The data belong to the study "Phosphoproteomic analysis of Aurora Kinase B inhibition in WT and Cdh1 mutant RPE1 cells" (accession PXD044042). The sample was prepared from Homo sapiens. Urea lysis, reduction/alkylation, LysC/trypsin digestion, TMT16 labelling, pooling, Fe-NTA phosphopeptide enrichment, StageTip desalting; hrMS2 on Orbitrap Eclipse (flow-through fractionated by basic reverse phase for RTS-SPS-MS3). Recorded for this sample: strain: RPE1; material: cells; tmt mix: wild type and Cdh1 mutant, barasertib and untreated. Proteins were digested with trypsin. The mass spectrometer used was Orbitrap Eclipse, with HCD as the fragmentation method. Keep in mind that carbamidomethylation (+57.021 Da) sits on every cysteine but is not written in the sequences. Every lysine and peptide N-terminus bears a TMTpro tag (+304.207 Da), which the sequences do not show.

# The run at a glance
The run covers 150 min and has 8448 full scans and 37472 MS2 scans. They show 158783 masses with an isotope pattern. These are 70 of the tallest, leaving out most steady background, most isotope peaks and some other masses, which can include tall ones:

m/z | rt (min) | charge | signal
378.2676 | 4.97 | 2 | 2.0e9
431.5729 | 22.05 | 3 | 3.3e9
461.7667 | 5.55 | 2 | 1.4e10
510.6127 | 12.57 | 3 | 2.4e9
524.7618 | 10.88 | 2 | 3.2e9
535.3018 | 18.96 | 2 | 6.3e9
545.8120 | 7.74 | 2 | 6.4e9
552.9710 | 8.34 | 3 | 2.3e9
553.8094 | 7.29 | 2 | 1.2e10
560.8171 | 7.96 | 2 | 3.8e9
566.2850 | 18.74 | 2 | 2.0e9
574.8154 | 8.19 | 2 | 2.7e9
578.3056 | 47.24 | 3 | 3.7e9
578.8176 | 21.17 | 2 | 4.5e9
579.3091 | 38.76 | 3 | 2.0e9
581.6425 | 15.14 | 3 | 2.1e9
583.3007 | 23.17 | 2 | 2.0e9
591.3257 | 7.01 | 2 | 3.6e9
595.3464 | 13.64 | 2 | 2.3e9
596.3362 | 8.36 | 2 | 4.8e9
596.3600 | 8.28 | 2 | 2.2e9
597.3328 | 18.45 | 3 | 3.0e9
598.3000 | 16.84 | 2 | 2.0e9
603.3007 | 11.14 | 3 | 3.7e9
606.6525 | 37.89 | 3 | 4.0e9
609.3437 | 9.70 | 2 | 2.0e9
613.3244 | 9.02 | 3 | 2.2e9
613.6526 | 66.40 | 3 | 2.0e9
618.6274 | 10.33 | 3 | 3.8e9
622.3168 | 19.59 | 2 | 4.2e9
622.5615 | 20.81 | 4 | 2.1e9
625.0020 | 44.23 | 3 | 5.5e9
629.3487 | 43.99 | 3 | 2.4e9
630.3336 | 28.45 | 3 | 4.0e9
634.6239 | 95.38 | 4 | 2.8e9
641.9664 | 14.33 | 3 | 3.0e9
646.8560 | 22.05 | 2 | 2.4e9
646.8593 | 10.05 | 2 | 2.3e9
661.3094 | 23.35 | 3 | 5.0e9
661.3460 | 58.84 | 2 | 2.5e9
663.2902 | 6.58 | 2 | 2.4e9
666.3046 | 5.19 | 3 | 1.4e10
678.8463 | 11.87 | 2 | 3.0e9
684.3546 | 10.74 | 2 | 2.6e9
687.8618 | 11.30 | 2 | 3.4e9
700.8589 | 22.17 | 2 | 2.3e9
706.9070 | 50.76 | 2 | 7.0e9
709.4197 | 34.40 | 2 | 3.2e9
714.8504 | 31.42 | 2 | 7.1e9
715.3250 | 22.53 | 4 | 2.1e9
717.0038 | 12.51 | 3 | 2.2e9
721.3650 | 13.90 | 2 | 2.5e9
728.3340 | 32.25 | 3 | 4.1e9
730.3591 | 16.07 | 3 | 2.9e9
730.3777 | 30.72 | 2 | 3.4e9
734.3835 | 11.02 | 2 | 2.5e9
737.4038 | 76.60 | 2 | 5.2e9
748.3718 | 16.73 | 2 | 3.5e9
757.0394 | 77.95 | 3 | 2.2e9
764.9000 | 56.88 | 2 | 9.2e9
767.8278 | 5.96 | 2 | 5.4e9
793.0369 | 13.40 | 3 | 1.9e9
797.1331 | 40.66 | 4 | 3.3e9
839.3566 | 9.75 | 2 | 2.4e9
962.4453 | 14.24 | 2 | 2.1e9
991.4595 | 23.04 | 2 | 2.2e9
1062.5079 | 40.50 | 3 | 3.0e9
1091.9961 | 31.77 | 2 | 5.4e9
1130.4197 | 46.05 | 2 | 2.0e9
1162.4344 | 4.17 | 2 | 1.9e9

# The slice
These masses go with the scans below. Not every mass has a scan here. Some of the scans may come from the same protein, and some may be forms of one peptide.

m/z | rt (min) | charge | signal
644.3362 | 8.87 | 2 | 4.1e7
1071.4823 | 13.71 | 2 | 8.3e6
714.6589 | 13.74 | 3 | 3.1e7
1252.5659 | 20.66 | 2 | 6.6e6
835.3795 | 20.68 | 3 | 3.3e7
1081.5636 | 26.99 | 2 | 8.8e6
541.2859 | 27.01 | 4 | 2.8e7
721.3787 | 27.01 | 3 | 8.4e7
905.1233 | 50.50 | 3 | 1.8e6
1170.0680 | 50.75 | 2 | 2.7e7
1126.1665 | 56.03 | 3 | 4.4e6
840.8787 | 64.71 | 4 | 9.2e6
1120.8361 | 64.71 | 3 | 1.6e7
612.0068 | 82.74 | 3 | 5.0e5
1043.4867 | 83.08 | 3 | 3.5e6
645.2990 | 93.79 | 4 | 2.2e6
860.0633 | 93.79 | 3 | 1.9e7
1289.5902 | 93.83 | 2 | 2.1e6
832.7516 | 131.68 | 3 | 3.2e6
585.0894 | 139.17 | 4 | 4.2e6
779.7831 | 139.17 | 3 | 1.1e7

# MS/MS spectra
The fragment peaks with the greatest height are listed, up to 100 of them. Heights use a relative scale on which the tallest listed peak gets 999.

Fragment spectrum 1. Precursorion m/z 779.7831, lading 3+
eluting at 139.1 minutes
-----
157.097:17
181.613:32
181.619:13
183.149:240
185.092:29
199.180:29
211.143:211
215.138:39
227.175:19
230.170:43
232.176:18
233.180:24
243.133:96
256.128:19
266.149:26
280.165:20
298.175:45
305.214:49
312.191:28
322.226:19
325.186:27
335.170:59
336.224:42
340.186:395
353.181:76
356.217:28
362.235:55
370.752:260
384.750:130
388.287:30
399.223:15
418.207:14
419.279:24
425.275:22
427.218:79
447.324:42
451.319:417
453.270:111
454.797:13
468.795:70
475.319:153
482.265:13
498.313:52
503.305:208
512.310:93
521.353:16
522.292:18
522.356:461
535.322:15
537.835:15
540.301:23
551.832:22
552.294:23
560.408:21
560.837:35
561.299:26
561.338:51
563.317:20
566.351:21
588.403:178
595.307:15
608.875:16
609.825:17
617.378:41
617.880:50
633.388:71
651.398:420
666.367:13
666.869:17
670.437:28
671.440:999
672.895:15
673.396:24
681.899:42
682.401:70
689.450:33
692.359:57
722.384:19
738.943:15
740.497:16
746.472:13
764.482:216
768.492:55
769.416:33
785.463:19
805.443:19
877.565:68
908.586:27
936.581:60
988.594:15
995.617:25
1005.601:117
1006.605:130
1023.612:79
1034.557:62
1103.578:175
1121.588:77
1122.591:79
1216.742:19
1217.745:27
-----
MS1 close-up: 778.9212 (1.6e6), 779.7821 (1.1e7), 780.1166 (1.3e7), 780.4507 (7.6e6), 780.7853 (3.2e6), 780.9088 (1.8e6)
Sequences that fit:
  GLLT[+79.9663]PPASPLELLEAK [confident, 99%]
Protein: Krueppel-like factor 2 (KLF2, Q9Y5W3)
Peak annotations:
671.440,b4-H3PO4
522.356,y2
651.398,y3
451.319,y1
340.186,PLE internal
183.149,PL-CO internal
764.482,y4
211.143,PL internal
588.403,b3
1103.578,b8-H2O
475.319,b2
1006.605,y6
453.270,PLEL internal
243.133,LE internal
427.218,SPLE internal
1023.612,b8-H3PO4
1122.591,b8+i
1121.588,b8
353.181,PPAS internal
633.388,y3-H2O
877.565,y5
1034.557,b7
936.581,b7-H3PO4
362.235,b1
768.492,b5-H3PO4
305.214,tag ion
298.175,SPL internal
447.324,a2
215.138,LE-CO internal
769.416,b4
185.092,SP internal
199.180,LL-CO internal
356.217,LEL internal
1217.745,y8+i
266.149,PPA internal
551.832,y7-NH3²⁺
560.408,a3
566.351,PLELL internal
280.165,SPL-H2O internal
563.317,PPASPL internal
227.175,LL internal
1216.742,y8
256.128,PAS internal
157.097,SP-CO internal
608.875,y8²⁺
988.594,y6-H2O
595.307,PASPLE internal
746.472,y4-H2O

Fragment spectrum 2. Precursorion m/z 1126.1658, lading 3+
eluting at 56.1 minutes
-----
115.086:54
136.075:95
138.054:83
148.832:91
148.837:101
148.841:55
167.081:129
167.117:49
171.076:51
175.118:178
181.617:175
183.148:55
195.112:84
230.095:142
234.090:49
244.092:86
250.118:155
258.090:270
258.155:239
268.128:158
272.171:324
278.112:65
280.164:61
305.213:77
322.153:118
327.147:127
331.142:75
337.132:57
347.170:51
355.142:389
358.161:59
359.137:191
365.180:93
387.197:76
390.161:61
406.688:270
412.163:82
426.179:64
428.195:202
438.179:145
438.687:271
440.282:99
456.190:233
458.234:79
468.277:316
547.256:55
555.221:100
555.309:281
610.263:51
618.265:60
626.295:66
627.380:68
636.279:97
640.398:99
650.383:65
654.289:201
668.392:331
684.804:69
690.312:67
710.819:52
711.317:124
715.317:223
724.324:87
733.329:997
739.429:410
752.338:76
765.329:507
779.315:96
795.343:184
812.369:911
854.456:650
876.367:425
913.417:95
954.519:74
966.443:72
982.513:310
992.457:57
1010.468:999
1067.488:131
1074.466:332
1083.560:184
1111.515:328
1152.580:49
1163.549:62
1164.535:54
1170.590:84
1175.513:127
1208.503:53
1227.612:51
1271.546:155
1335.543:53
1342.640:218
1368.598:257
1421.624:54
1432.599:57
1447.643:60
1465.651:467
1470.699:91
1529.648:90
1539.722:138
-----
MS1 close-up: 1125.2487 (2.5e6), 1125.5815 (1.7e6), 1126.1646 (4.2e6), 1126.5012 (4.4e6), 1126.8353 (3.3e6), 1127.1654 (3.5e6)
Sequences that fit:
  YSLADQTSGDQS[+79.9663]PLPPCTPTPPCAEM[+15.9949]R [confident, 99%]
Protein: Tyrosine-protein phosphatase non-receptor type 11 (PTPN11, Q06124)
Peak annotations:
1010.468,y9-CH4SO
733.329,y13-CH4SO²⁺
812.369,y7-CH4SO
854.456,b5
765.329,y13²⁺
1465.651,y13-CH4SO
876.367,y7
739.429,b4
355.142,PPC internal
1074.466,y9
668.392,b3
1111.515,y10-CH4SO
468.277,b1
982.513,b6
555.309,b2
438.687,y7²⁺
406.688,y7-CH4SO²⁺
1368.598,y12-CH4SO
258.155,y2-CH4SO
456.190,PPCT internal
715.317,y6-CH4SO
1342.640,b10
654.289,PPCTPT internal
359.137,PCT internal
1083.560,b7
175.118,y1
1271.546,y11-CH4SO
1539.722,b12-H3PO4
1175.513,y10
322.153,y2
555.221,PPCAE internal
640.398,a3
440.282,a1
779.315,y6
136.075,Imm-Y
913.417,y8-CH4SO
1470.699,b11
1529.648,y13
1170.590,b8
458.234,y4-CH4SO
305.213,tag ion
387.197,y3-CH4SO
954.519,a6
650.383,b3-H2O
426.179,PPCA internal
390.161,y6²⁺
618.265,y5-CH4SO
358.161,y6-CH4SO²⁺
1432.599,y12
1335.543,y11
1227.612,b9
1152.580,b8-H2O

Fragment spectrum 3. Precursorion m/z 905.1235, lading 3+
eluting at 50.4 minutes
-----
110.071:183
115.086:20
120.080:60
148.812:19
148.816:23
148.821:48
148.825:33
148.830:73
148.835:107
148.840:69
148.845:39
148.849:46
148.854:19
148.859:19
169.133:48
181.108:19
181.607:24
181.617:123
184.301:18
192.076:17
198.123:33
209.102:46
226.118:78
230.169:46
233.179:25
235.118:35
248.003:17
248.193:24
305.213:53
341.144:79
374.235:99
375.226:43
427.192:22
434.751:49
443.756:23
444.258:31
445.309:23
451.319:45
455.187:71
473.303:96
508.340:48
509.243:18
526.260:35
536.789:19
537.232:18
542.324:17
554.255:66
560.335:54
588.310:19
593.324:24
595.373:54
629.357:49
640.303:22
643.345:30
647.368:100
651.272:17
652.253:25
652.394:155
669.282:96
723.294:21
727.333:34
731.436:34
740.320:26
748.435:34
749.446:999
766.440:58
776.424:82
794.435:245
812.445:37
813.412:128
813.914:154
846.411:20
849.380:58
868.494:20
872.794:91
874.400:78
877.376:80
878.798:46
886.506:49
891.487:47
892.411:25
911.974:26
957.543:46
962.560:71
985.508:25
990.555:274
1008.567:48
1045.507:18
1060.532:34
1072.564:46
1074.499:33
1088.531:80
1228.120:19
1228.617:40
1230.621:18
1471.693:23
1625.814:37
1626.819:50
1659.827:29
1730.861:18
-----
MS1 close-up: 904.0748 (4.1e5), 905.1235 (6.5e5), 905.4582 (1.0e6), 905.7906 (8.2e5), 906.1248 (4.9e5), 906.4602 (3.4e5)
Sequences that fit: no reliable match

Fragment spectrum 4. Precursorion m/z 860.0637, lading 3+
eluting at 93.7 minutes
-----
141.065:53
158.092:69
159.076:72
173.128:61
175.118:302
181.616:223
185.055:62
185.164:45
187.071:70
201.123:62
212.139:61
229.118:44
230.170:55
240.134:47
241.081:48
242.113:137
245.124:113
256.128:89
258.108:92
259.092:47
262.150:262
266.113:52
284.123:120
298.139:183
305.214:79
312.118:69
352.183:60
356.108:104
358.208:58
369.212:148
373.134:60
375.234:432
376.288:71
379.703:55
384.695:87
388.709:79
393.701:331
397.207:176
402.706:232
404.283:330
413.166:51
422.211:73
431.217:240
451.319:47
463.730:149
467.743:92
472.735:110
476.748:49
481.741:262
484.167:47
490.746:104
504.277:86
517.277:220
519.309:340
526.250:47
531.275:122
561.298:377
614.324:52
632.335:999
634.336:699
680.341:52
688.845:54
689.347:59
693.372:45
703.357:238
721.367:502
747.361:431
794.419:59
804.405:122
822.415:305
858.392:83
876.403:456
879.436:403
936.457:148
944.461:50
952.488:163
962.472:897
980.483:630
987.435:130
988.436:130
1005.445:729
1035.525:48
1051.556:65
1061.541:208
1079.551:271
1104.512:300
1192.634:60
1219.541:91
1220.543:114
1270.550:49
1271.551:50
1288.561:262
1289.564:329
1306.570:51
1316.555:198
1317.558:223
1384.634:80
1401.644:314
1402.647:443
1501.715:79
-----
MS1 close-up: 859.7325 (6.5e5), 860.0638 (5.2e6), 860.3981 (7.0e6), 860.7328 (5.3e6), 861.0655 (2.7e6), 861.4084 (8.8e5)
Sequences that fit:
  VDDSTGTVIS[+79.9663]DVEEDAGELSR [confident, 99%]
Protein: Afadin- and alpha-actinin-binding protein (SSX2IP, Q9Y2D8)
Peak annotations:
632.335,y6
962.472,b7-H2O
1005.445,y9
634.336,b3
980.483,b7
721.367,b4
876.403,y8
1402.647,y13-H3PO4+i
375.234,y3
747.361,y7
879.436,b6
561.298,y5
519.309,b2
404.283,b1
1289.564,y12-H3PO4+i
1401.644,y13-H3PO4
822.415,b5
175.118,y1
1104.512,y10
1079.551,b8
262.150,y2
1288.561,y12-H3PO4
703.357,b4-H2O
1061.541,b8-H2O
952.488,a7
988.436,y9-H2O+i
987.435,y9-H2O
804.405,b5-H2O
1220.543,y11+i
245.124,y2-NH3
258.108,AGE internal
1219.541,y11
504.277,y4
858.392,y8-H2O
305.214,tag ion
159.076,TG internal
376.288,a1
187.071,DA internal
158.092,y1-NH3
1051.556,a8
201.123,TV internal
173.128,TV-CO internal
1192.634,b9
373.134,EDAG internal
794.419,a5
358.208,y3-NH3
141.065,TG-H2O internal
614.324,y6-H2O
241.081,EE-H2O internal
259.092,EE internal
693.372,a4
229.118,VE internal

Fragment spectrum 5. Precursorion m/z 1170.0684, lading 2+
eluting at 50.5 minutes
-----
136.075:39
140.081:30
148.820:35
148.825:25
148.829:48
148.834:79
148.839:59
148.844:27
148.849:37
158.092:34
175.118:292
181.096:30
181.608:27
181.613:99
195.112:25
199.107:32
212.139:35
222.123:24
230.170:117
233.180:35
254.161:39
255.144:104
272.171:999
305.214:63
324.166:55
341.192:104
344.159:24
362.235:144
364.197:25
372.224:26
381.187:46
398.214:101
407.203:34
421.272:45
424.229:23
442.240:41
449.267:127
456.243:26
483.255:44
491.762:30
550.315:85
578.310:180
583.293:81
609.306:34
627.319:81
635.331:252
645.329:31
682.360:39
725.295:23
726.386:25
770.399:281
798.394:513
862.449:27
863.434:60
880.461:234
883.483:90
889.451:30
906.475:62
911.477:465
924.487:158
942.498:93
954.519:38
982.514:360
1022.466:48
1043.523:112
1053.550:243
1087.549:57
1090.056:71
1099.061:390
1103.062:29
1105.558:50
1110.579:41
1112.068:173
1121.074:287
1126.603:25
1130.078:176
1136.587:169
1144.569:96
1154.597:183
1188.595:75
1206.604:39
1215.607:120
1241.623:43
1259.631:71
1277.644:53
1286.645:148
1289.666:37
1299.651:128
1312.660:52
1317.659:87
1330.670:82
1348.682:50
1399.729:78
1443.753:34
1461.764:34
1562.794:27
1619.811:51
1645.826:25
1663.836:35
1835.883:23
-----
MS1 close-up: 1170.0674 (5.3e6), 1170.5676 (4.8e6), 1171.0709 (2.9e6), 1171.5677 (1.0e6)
Sequences that fit:
  GSEGYLAATYPTVGQTS[+79.9663]PR [confident, 99%]
Protein: Neurofibromin (NF1, P21359)
Peak annotations:
272.171,y2
798.394,b5
911.477,b6
982.514,b7
175.118,y1
1121.074,p-H3PO4²⁺
770.399,a5
635.331,b4
1053.550,b8
1154.597,b9
578.310,b3
1136.587,b9-H2O
924.487,y9-H3PO4
362.235,b1
1299.651,b10-H2O
449.267,b2
255.144,y2-NH3
341.192,y3-H3PO4
883.483,a6
1317.659,b10
550.315,a3
1330.670,y13-H3PO4
627.319,y6-H3PO4
1188.595,y11-H3PO4
1259.631,y12-H3PO4
305.214,tag ion
1087.549,y10-H3PO4
1022.466,y9
421.272,a2
483.255,PTVGQ internal
442.240,y4-H3PO4
136.075,Imm-Y
254.161,y2-H2O
954.519,a7
1289.666,a10
1663.836,y16-H3PO4
158.092,y1-NH3
1443.753,y14-H3PO4
199.107,PT internal
181.096,PT-H2O internal
726.386,y7-H3PO4
1126.603,a9
725.295,y6

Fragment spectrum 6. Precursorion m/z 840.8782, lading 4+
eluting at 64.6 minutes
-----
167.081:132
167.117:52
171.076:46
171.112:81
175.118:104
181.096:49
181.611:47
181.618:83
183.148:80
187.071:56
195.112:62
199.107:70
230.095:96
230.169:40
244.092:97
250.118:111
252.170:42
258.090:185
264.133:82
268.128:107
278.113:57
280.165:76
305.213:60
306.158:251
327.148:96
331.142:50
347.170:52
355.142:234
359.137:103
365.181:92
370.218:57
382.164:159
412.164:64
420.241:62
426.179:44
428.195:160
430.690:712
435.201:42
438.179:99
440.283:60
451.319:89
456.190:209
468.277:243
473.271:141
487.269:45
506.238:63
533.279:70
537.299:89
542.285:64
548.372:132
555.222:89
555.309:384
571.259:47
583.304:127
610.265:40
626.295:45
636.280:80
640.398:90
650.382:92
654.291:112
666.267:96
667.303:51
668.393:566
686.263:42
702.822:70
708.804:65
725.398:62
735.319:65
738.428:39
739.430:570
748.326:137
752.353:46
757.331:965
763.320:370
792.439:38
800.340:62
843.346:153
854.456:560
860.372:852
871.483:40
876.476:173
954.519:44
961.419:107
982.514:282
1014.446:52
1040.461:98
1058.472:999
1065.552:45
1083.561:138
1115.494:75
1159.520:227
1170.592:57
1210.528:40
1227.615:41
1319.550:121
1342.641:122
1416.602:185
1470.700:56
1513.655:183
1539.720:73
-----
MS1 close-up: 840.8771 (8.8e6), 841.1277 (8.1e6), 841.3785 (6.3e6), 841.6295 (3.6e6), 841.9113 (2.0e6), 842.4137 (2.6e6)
Compared with scan 2, the neutral mass is about 15.99 Da lighter. The peaks in common include that scan's b5, b6, b7, b8, b9, b10, b11 and y1. Shifted by that mass, divided by the ion's charge: that scan's y2 to 306.158, y6 to 763.320, y6²⁺ to 382.164, y7 to 860.372, y7²⁺ to 430.690.
Sequences that fit:
  YSLADQTSGDQS[+79.9663]PLPPCTPTPPCAEMR [confident, 99%]
Protein: Tyrosine-protein phosphatase non-receptor type 11 (PTPN11, Q06124)
Peak annotations:
1058.472,y9
757.331,y13²⁺
860.372,y7
430.690,y7²⁺
739.430,b4
668.393,b3
854.456,b5
555.309,b2
763.320,y6
982.514,b6
306.158,y2
468.277,b1
355.142,PPC internal
1159.520,y10
456.190,PPCT internal
258.090,PC internal
1416.602,y12
1513.655,y13
382.164,y6²⁺
843.346,y7-NH3
1083.561,b7
748.326,y13-H2O²⁺
1342.641,b10
1319.550,y11
654.291,PPCTPT internal
961.419,y8
175.118,y1
359.137,PCT internal
1040.461,y9-H2O
244.092,DQ internal
230.095,PC-CO internal
666.267,y5
650.382,b3-H2O
640.398,a3
555.222,PPCAE internal
537.299,b2-H2O
171.112,TP-CO internal
1539.720,b12-H3PO4
199.107,TP internal
708.804,y12²⁺
506.238,y4
195.112,PP internal
305.213,tag ion
440.283,a1
1170.592,b8
187.071,AD internal
1470.700,b11
167.117,PP-CO internal
181.096,TP-H2O internal
571.259,y10-H2O²⁺
1065.552,b7-H2O
954.519,a6
426.179,PPCA internal
686.263,PPCAEM internal
435.201,y3
1227.615,b9

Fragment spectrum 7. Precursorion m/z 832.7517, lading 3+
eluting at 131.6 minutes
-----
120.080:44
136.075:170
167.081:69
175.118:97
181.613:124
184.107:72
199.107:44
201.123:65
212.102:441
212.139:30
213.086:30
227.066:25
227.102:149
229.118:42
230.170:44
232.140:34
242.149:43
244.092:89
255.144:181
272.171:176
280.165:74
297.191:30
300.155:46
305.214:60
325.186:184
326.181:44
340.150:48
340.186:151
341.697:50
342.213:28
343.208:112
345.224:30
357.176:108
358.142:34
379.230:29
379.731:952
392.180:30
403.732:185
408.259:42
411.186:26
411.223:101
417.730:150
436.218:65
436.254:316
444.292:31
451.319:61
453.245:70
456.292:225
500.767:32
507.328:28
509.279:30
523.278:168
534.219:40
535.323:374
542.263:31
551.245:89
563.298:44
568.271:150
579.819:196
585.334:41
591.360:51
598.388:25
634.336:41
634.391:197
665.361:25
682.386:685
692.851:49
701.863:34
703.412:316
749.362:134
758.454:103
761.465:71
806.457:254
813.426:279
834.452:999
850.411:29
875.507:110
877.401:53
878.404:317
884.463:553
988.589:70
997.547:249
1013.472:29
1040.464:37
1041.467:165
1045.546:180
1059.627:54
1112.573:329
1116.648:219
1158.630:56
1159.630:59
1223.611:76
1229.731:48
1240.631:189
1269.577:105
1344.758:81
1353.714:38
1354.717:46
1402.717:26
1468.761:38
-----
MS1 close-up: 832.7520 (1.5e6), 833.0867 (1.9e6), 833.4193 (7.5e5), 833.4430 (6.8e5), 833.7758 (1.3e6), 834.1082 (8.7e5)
Sequences that fit:
  MVVS[+79.9663]MPNLQDIAMPELAPR [confident, 99%]
Protein: DENN domain-containing protein 3 (DENND3, A2RUS2)
Peak annotations:
834.452,b5-H3PO4
682.386,y6
884.463,y8
212.102,PN internal
535.323,b2
1112.573,y10
436.254,b1
703.412,b4-H3PO4
813.426,y7
997.547,y9
456.292,y4
634.391,b3
1240.631,y11
325.186,PNL internal
255.144,y2-NH3
1045.546,b7-H3PO4
272.171,y2
340.186,PEL internal
568.271,PNLQD internal
227.102,PE internal
343.208,y3
357.176,LQD internal
411.223,PELA internal
175.118,y1
244.092,QD internal
1223.611,y11-NH3
184.107,PN-CO internal
453.245,PNLQ internal
201.123,DI-CO internal
305.214,tag ion
1159.630,b8-H3PO4+i
1158.630,b8-H3PO4
341.697,y6²⁺
1354.717,y12+i
300.155,DIA internal
199.107,PE-CO internal
326.181,y3-NH3
242.149,LQ internal
408.259,a1
229.118,DI internal
585.334,y5
1353.714,y12
358.142,MPE internal
507.328,a2
665.361,y6-NH3

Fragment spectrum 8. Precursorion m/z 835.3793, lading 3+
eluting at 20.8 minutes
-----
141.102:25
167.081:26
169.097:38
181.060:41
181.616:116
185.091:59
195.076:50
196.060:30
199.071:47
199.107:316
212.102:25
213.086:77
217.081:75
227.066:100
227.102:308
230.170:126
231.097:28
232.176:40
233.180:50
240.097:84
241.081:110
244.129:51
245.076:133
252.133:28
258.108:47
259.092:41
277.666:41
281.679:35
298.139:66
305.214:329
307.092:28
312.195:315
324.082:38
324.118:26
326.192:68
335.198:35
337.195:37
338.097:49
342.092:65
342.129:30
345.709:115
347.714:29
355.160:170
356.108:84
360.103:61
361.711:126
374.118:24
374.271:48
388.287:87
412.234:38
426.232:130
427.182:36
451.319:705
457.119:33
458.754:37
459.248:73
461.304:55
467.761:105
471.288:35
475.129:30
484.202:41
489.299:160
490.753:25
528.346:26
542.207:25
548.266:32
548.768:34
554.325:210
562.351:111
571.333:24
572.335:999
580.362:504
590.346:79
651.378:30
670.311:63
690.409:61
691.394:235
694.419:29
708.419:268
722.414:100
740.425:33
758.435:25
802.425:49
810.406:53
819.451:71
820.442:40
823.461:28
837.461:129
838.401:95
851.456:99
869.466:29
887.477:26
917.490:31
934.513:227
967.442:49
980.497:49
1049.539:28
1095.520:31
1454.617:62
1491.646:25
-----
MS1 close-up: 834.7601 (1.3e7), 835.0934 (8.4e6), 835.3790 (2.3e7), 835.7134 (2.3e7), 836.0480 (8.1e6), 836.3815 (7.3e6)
Sequences that fit:
  PS[+79.9663]TPAEEDEDDPEQEK [fairly confident, 90%]
Peak annotations:
572.335,b3-H3PO4
451.319,y1
580.362,y2
305.214,tag ion
199.107,TP internal
227.102,PE internal
708.419,y3
691.394,y3-NH3
934.513,y5
355.160,PEQ internal
245.076,ED internal
837.461,y4
345.709,y3-H2O²⁺
562.351,y2-H2O
241.081,EE-H2O internal
467.761,y5²⁺
227.066,ED-H2O internal
838.401,b5
240.097,EQ-H2O internal
356.108,EED-H2O internal
213.086,DP internal
217.081,ED-CO internal
459.248,y5-NH3²⁺
819.451,y4-H2O
298.139,PAE internal
342.092,DED-H2O internal
670.311,b3
360.103,DED internal
690.409,y3-H2O
185.091,DP-CO internal
810.406,a5
967.442,b6
374.271,a1
258.108,EQ internal
484.202,PEQE internal
259.092,EE internal
820.442,y4-NH3
169.097,PA internal
458.754,y5-H2O²⁺
427.182,PAEE internal
471.288,b2-H3PO4
281.679,y2-H2O²⁺
740.425,b5-H3PO4
917.490,y5-NH3
342.129,DPE internal
475.129,DEDD internal
869.466,b6-H3PO4
1049.539,y6
231.097,EE-CO internal
324.118,DPE-H2O internal
542.207,PAEED internal
141.102,PA-CO internal
374.118,EED internal

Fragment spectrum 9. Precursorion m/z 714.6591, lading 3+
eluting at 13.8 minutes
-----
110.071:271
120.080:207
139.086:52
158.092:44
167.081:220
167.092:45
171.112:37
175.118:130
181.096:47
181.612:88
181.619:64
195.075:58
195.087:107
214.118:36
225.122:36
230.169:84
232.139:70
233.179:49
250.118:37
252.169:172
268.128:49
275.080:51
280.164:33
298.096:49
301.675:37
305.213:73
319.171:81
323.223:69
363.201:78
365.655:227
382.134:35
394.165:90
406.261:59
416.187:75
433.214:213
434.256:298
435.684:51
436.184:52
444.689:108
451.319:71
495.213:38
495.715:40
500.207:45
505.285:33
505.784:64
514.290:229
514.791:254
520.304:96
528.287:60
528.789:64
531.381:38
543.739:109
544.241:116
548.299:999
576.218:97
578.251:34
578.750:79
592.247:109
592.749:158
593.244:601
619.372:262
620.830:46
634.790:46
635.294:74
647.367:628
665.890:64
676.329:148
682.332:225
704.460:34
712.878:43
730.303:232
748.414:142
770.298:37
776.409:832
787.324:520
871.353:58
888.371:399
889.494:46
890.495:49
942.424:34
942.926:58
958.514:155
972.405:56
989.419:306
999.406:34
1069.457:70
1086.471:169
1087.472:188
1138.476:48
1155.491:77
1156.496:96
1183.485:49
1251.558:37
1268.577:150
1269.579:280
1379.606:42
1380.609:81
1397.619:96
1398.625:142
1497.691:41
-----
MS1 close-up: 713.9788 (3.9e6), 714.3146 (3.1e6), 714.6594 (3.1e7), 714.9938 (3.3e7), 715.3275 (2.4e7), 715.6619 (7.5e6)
Sequences that fit:
  ENVELS[+79.9663]PTTGHCNSGR [confident, 99%]
Protein: Neurofibromin (NF1, P21359)
Peak annotations:
548.299,b2
776.409,b4
647.367,b3
593.244,y5
787.324,y7
888.371,y8
989.419,y9
434.256,b1
110.071,Imm-H
619.372,a3
730.303,y6
365.655,y6²⁺
433.214,y4
1087.472,y10+i
1086.471,y10
958.514,b6-H3PO4
1268.577,y12-H3PO4
748.414,a4
1398.625,y13-H3PO4+i
175.118,y1
544.241,y10²⁺+i
543.739,y10²⁺
444.689,y8²⁺
195.087,GH internal
576.218,y5-NH3
520.304,a2
1156.496,y11-H3PO4+i
1397.619,y13-H3PO4
394.165,y7²⁺
319.171,y3
1155.491,y11-H3PO4
416.187,y4-NH3
305.213,tag ion
232.139,y2
406.261,a1
871.353,y8-NH3
436.184,y8-H2O²⁺+i
275.080,CN internal
435.684,y8-H2O²⁺
890.495,b5+i
298.096,HC internal
889.494,b5
634.790,y12-H3PO4²⁺
167.092,GH-CO internal
158.092,y1-NH3
495.715,y9²⁺+i
495.213,y9²⁺
770.298,y7-NH3
214.118,NV internal
578.251,y11-H3PO4²⁺

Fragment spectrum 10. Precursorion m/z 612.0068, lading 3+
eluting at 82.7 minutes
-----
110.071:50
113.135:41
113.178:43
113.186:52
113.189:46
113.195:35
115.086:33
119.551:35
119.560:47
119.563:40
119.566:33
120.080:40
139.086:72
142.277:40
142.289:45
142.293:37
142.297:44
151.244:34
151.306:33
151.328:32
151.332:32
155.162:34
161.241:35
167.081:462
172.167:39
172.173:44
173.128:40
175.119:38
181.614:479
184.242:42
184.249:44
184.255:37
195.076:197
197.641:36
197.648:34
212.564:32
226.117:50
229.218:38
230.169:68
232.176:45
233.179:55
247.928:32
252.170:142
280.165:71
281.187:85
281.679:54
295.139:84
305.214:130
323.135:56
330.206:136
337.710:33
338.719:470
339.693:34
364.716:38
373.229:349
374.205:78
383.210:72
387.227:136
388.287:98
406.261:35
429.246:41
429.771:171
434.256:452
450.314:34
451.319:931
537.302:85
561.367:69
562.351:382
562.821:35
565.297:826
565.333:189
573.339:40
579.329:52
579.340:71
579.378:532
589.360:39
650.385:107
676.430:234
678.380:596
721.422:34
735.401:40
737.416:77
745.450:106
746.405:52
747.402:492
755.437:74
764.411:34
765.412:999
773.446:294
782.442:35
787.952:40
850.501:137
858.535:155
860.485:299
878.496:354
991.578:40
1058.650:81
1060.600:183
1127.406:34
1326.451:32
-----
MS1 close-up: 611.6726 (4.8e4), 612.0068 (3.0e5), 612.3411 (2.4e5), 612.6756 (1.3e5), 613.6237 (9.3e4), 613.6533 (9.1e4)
Sequences that fit:
  EMISLLS[+79.9663]PQK [confident, 99%]
Protein: Afadin- and alpha-actinin-binding protein (SSX2IP, Q9Y2D8)
Peak annotations:
765.412,b4
451.319,y1
565.297,b2
678.380,b3
579.378,y2
747.402,b4-H2O
338.719,y3²⁺
434.256,b1
562.351,y2-NH3
878.496,b5
373.229,y4-H3PO4²⁺
860.485,b5-H2O
676.430,y3
1060.600,b7-H3PO4
429.771,y5-H3PO4²⁺
858.535,y5-H3PO4
850.501,a5
330.206,y3-NH3²⁺
305.214,tag ion
650.385,a3
745.450,y4-H3PO4
537.302,a2
1058.650,y7-H3PO4
737.416,a4
561.367,y2-H2O
281.679,y2-NH3²⁺
226.117,PQ internal
991.578,b6
406.261,a1

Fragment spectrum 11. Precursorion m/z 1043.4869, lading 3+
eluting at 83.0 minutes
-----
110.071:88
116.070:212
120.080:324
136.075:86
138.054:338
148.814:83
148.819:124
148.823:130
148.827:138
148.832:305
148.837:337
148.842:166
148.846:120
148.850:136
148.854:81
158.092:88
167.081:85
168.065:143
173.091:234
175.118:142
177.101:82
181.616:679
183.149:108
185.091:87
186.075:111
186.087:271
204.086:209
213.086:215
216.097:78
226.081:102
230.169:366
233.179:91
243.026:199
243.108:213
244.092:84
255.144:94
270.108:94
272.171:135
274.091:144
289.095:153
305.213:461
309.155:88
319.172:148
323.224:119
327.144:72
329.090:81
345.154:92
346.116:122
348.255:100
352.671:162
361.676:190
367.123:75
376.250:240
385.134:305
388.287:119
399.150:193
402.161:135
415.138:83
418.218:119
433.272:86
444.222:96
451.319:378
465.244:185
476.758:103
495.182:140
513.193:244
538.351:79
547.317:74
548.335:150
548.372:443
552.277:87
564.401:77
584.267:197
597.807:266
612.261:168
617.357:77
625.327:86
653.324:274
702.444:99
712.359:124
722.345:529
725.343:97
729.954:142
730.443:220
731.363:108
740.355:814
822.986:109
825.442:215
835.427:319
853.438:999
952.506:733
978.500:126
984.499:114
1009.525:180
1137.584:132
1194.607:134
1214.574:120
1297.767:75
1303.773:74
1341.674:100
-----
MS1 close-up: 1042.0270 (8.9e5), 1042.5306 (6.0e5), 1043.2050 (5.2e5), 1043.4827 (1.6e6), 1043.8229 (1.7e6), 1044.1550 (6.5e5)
Sequences that fit:
  CSTSLVGQGFVPDGDQVLCQGCSQAGP [fairly confident, 90%]
Protein: Four and a half LIM domains protein 3 (FHL3, Q13643)
Peak annotations:
853.438,b5
740.355,b4
952.506,b6
722.345,b4-H2O
305.213,tag ion
120.080,Imm-F
835.427,b5-H2O
385.134,PDGD internal
653.324,b3
513.193,PDGDQ internal
173.091,y2
825.442,a5
243.108,GQG internal
116.070,y1
465.244,b1
1009.525,b7
612.261,PDGDQV internal
1194.607,b9
1137.584,b8
712.359,a4
346.116,CQG internal
1341.674,b10
270.108,PDG internal
552.277,b2
625.327,a3

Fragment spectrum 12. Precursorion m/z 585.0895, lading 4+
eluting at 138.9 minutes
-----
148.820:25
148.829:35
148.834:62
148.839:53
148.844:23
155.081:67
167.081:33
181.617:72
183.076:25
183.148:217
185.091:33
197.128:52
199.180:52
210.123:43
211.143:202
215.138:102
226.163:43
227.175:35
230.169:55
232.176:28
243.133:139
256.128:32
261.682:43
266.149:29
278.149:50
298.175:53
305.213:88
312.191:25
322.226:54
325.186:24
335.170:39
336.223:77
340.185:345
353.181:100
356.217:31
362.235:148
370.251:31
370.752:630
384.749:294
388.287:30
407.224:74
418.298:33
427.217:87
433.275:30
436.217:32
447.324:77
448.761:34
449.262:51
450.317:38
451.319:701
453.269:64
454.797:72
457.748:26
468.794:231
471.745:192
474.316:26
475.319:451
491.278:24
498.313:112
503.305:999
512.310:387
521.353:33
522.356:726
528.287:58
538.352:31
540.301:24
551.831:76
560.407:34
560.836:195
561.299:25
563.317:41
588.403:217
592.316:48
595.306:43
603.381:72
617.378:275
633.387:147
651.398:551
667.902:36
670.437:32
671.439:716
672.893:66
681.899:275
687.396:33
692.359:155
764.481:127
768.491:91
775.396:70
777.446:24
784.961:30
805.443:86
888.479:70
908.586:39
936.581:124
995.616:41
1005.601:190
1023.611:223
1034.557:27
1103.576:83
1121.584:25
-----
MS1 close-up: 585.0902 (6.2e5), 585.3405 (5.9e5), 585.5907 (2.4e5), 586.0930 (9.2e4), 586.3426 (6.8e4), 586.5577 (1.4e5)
The same neutral mass as scan 1, at another charge and at about the same time. Recurring here: that scan's b2, b3, b7, b8, y1, y2, y3 and y4.
Sequences that fit:
  GLLT[+79.9663]PPASPLELLEAK [confident, 99%]
Protein: Krueppel-like factor 2 (KLF2, Q9Y5W3)
Peak annotations:
522.356,y2
671.439,b4-H3PO4
451.319,y1
651.398,y3
475.319,b2
340.185,PLE internal
1023.611,b8-H3PO4
588.403,b3
362.235,b1
633.387,y3-H2O
764.481,y4
936.581,b7-H3PO4
353.181,PPAS internal
768.491,b5-H3PO4
305.213,tag ion
427.217,SPLE internal
1103.576,b8-H2O
447.324,a2
551.831,y7-NH3²⁺
453.269,PLEL internal
298.175,SPL internal
226.163,y1²⁺
595.306,PASPLE internal
261.682,y2²⁺
563.317,PPASPL internal
560.407,a3
256.128,PAS internal
356.217,LEL internal
784.961,y12²⁺
266.149,PPA internal
1034.557,b7
1121.584,b8

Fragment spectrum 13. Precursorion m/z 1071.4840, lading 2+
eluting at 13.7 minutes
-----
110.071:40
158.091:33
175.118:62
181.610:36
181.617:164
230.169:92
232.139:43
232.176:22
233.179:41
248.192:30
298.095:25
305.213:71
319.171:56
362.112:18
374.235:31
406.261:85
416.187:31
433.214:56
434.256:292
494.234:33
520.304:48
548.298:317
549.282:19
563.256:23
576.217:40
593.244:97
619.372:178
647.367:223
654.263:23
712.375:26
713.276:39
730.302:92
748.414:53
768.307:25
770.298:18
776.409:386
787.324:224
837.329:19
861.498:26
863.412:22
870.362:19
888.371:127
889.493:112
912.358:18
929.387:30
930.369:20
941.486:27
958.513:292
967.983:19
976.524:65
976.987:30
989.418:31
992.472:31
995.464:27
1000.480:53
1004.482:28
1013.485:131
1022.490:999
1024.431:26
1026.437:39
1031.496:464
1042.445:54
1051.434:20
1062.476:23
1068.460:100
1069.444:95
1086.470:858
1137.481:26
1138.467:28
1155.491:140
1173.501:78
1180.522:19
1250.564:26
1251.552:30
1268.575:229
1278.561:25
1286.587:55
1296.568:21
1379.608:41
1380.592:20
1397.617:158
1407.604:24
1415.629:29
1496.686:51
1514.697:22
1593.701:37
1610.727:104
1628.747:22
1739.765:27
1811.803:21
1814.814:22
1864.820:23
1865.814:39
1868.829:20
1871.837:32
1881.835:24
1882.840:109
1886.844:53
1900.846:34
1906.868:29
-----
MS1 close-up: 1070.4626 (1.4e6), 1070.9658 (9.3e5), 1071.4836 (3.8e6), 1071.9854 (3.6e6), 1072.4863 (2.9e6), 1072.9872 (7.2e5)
Same neutral mass as scan 9, in a different charge state and at about the same time. Shared peaks include that scan's y3, y4, y5, y6, y7, y8, y9 and y10.
Sequences that fit:
  ENVELS[+79.9663]PTTGHCNSGR [confident, 99%]
Protein: Neurofibromin (NF1, P21359)
Peak annotations:
1022.490,p-H3PO4²⁺
1086.470,y10
776.409,b4
548.298,b2
958.513,b6-H3PO4
434.256,b1
1268.575,y12-H3PO4
787.324,y7
647.367,b3
619.372,a3
1397.617,y13-H3PO4
1155.491,y11-H3PO4
888.371,y8
889.493,b5
1610.727,y15-H3PO4
1068.460,y10-H2O
593.244,y5
1069.444,y10-NH3
730.302,y6
406.261,a1
305.213,tag ion
175.118,y1
433.214,y4
319.171,y3
748.414,a4
1496.686,y14-H3PO4
520.304,a2
232.139,y2
576.217,y5-NH3
110.071,Imm-H
713.276,y6-NH3
158.091,y1-NH3
494.234,PTTGH internal
989.418,y9
416.187,y4-NH3
861.498,a5
298.095,HC internal
654.263,PTTGHC internal
1062.476,p-H2O²⁺
863.412,b13-H3PO4²⁺
870.362,y8-H2O
362.112,CNS internal
770.298,y7-NH3

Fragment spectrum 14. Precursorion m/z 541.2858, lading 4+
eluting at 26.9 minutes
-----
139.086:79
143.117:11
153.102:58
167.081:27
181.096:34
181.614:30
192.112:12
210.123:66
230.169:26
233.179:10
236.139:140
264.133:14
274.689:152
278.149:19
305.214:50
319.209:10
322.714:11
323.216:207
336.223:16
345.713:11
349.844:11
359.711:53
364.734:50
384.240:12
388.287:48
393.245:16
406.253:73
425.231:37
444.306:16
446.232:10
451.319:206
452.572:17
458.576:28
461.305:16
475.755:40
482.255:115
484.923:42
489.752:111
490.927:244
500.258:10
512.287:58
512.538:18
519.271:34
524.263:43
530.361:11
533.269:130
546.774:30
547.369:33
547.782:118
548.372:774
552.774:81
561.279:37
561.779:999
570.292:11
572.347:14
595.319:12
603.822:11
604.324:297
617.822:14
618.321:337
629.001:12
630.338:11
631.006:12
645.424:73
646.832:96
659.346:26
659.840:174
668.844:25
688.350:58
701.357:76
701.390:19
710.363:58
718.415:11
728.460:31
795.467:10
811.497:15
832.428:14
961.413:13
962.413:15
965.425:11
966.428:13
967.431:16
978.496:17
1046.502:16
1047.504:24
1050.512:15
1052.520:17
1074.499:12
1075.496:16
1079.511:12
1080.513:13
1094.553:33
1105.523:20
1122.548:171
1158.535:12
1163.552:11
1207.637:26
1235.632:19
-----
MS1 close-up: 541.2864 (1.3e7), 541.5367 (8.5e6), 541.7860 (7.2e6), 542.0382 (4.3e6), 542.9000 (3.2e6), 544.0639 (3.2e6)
Sequences that fit:
  RQEMESGITT[+79.9663]PPK [fairly confident, 95%]
  RQEMESGIT[+79.9663]TPPK [doubtful, 5%]
Same sequence; the site is what is uncertain.
Protein: Neurofibromin (NF1, P21359)
Peak annotations for the leading candidate:
561.779,b7²⁺
548.372,y2
618.321,b8²⁺
323.216,y3²⁺
451.319,y1
659.840,b9-H2O²⁺
1122.548,b7
274.689,y2²⁺
533.269,b6²⁺
489.752,b5²⁺
552.774,b7-H2O²⁺
645.424,y3
710.363,b10-H3PO4²⁺
359.711,b3²⁺
364.734,y4-H3PO4²⁺
305.214,tag ion
524.263,b6-H2O²⁺
425.231,b4²⁺
1094.553,a7
728.460,y4-H3PO4
1207.637,a8
668.844,b9²⁺
1105.523,b7-NH3
701.390,b3-NH3
1235.632,b8
978.496,b5
832.428,b4-NH3
572.347,b2-NH3
718.415,b3
530.361,y2-H2O

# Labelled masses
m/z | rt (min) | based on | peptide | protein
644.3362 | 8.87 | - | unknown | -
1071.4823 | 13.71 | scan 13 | ENVELS[+79.9663]PTTGHCNSGR | NF1
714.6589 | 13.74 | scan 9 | ENVELS[+79.9663]PTTGHCNSGR | NF1
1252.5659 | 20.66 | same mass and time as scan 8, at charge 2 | PS[+79.9663]TPAEEDEDDPEQEK | -
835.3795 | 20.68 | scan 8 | PS[+79.9663]TPAEEDEDDPEQEK | -
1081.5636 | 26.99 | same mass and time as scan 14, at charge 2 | RQEMESGITT[+79.9663]PPK (site uncertain) | NF1
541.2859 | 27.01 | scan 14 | RQEMESGITT[+79.9663]PPK (site uncertain) | NF1
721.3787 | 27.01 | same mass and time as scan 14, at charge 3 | RQEMESGITT[+79.9663]PPK (site uncertain) | NF1
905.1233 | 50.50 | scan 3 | unknown | -
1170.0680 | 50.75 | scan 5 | GSEGYLAATYPTVGQTS[+79.9663]PR | NF1
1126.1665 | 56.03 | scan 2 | YSLADQTSGDQS[+79.9663]PLPPCTPTPPCAEM[+15.9949]R | PTPN11
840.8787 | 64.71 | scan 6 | YSLADQTSGDQS[+79.9663]PLPPCTPTPPCAEMR | PTPN11
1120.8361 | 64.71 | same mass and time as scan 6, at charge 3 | YSLADQTSGDQS[+79.9663]PLPPCTPTPPCAEMR | PTPN11
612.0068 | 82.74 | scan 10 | EMISLLS[+79.9663]PQK | SSX2IP
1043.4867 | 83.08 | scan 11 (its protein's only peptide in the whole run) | CSTSLVGQGFVPDGDQVLCQGCSQAGP | FHL3 (rests on one peptide)
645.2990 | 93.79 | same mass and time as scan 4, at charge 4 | VDDSTGTVIS[+79.9663]DVEEDAGELSR | SSX2IP
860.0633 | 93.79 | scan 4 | VDDSTGTVIS[+79.9663]DVEEDAGELSR | SSX2IP
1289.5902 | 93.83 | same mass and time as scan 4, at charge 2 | VDDSTGTVIS[+79.9663]DVEEDAGELSR | SSX2IP
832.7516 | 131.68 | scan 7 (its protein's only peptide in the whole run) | MVVS[+79.9663]MPNLQDIAMPELAPR | DENND3 (rests on one peptide)
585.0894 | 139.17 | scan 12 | GLLT[+79.9663]PPASPLELLEAK | KLF2
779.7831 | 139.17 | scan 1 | GLLT[+79.9663]PPASPLELLEAK | KLF2

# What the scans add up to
- Scans 4 and 10: 2 peptides of Afadin- and alpha-actinin-binding protein (SSX2IP, Q9Y2D8). These scans cover residues 287-296 and 303-323 of its 614 residues.
- Scans 5, 9, 13 and 14: 3 peptides of Neurofibromin (NF1, P21359). These scans cover residues 2499-2517, 2556-2568 and 2797-2812 of its 2839 residues.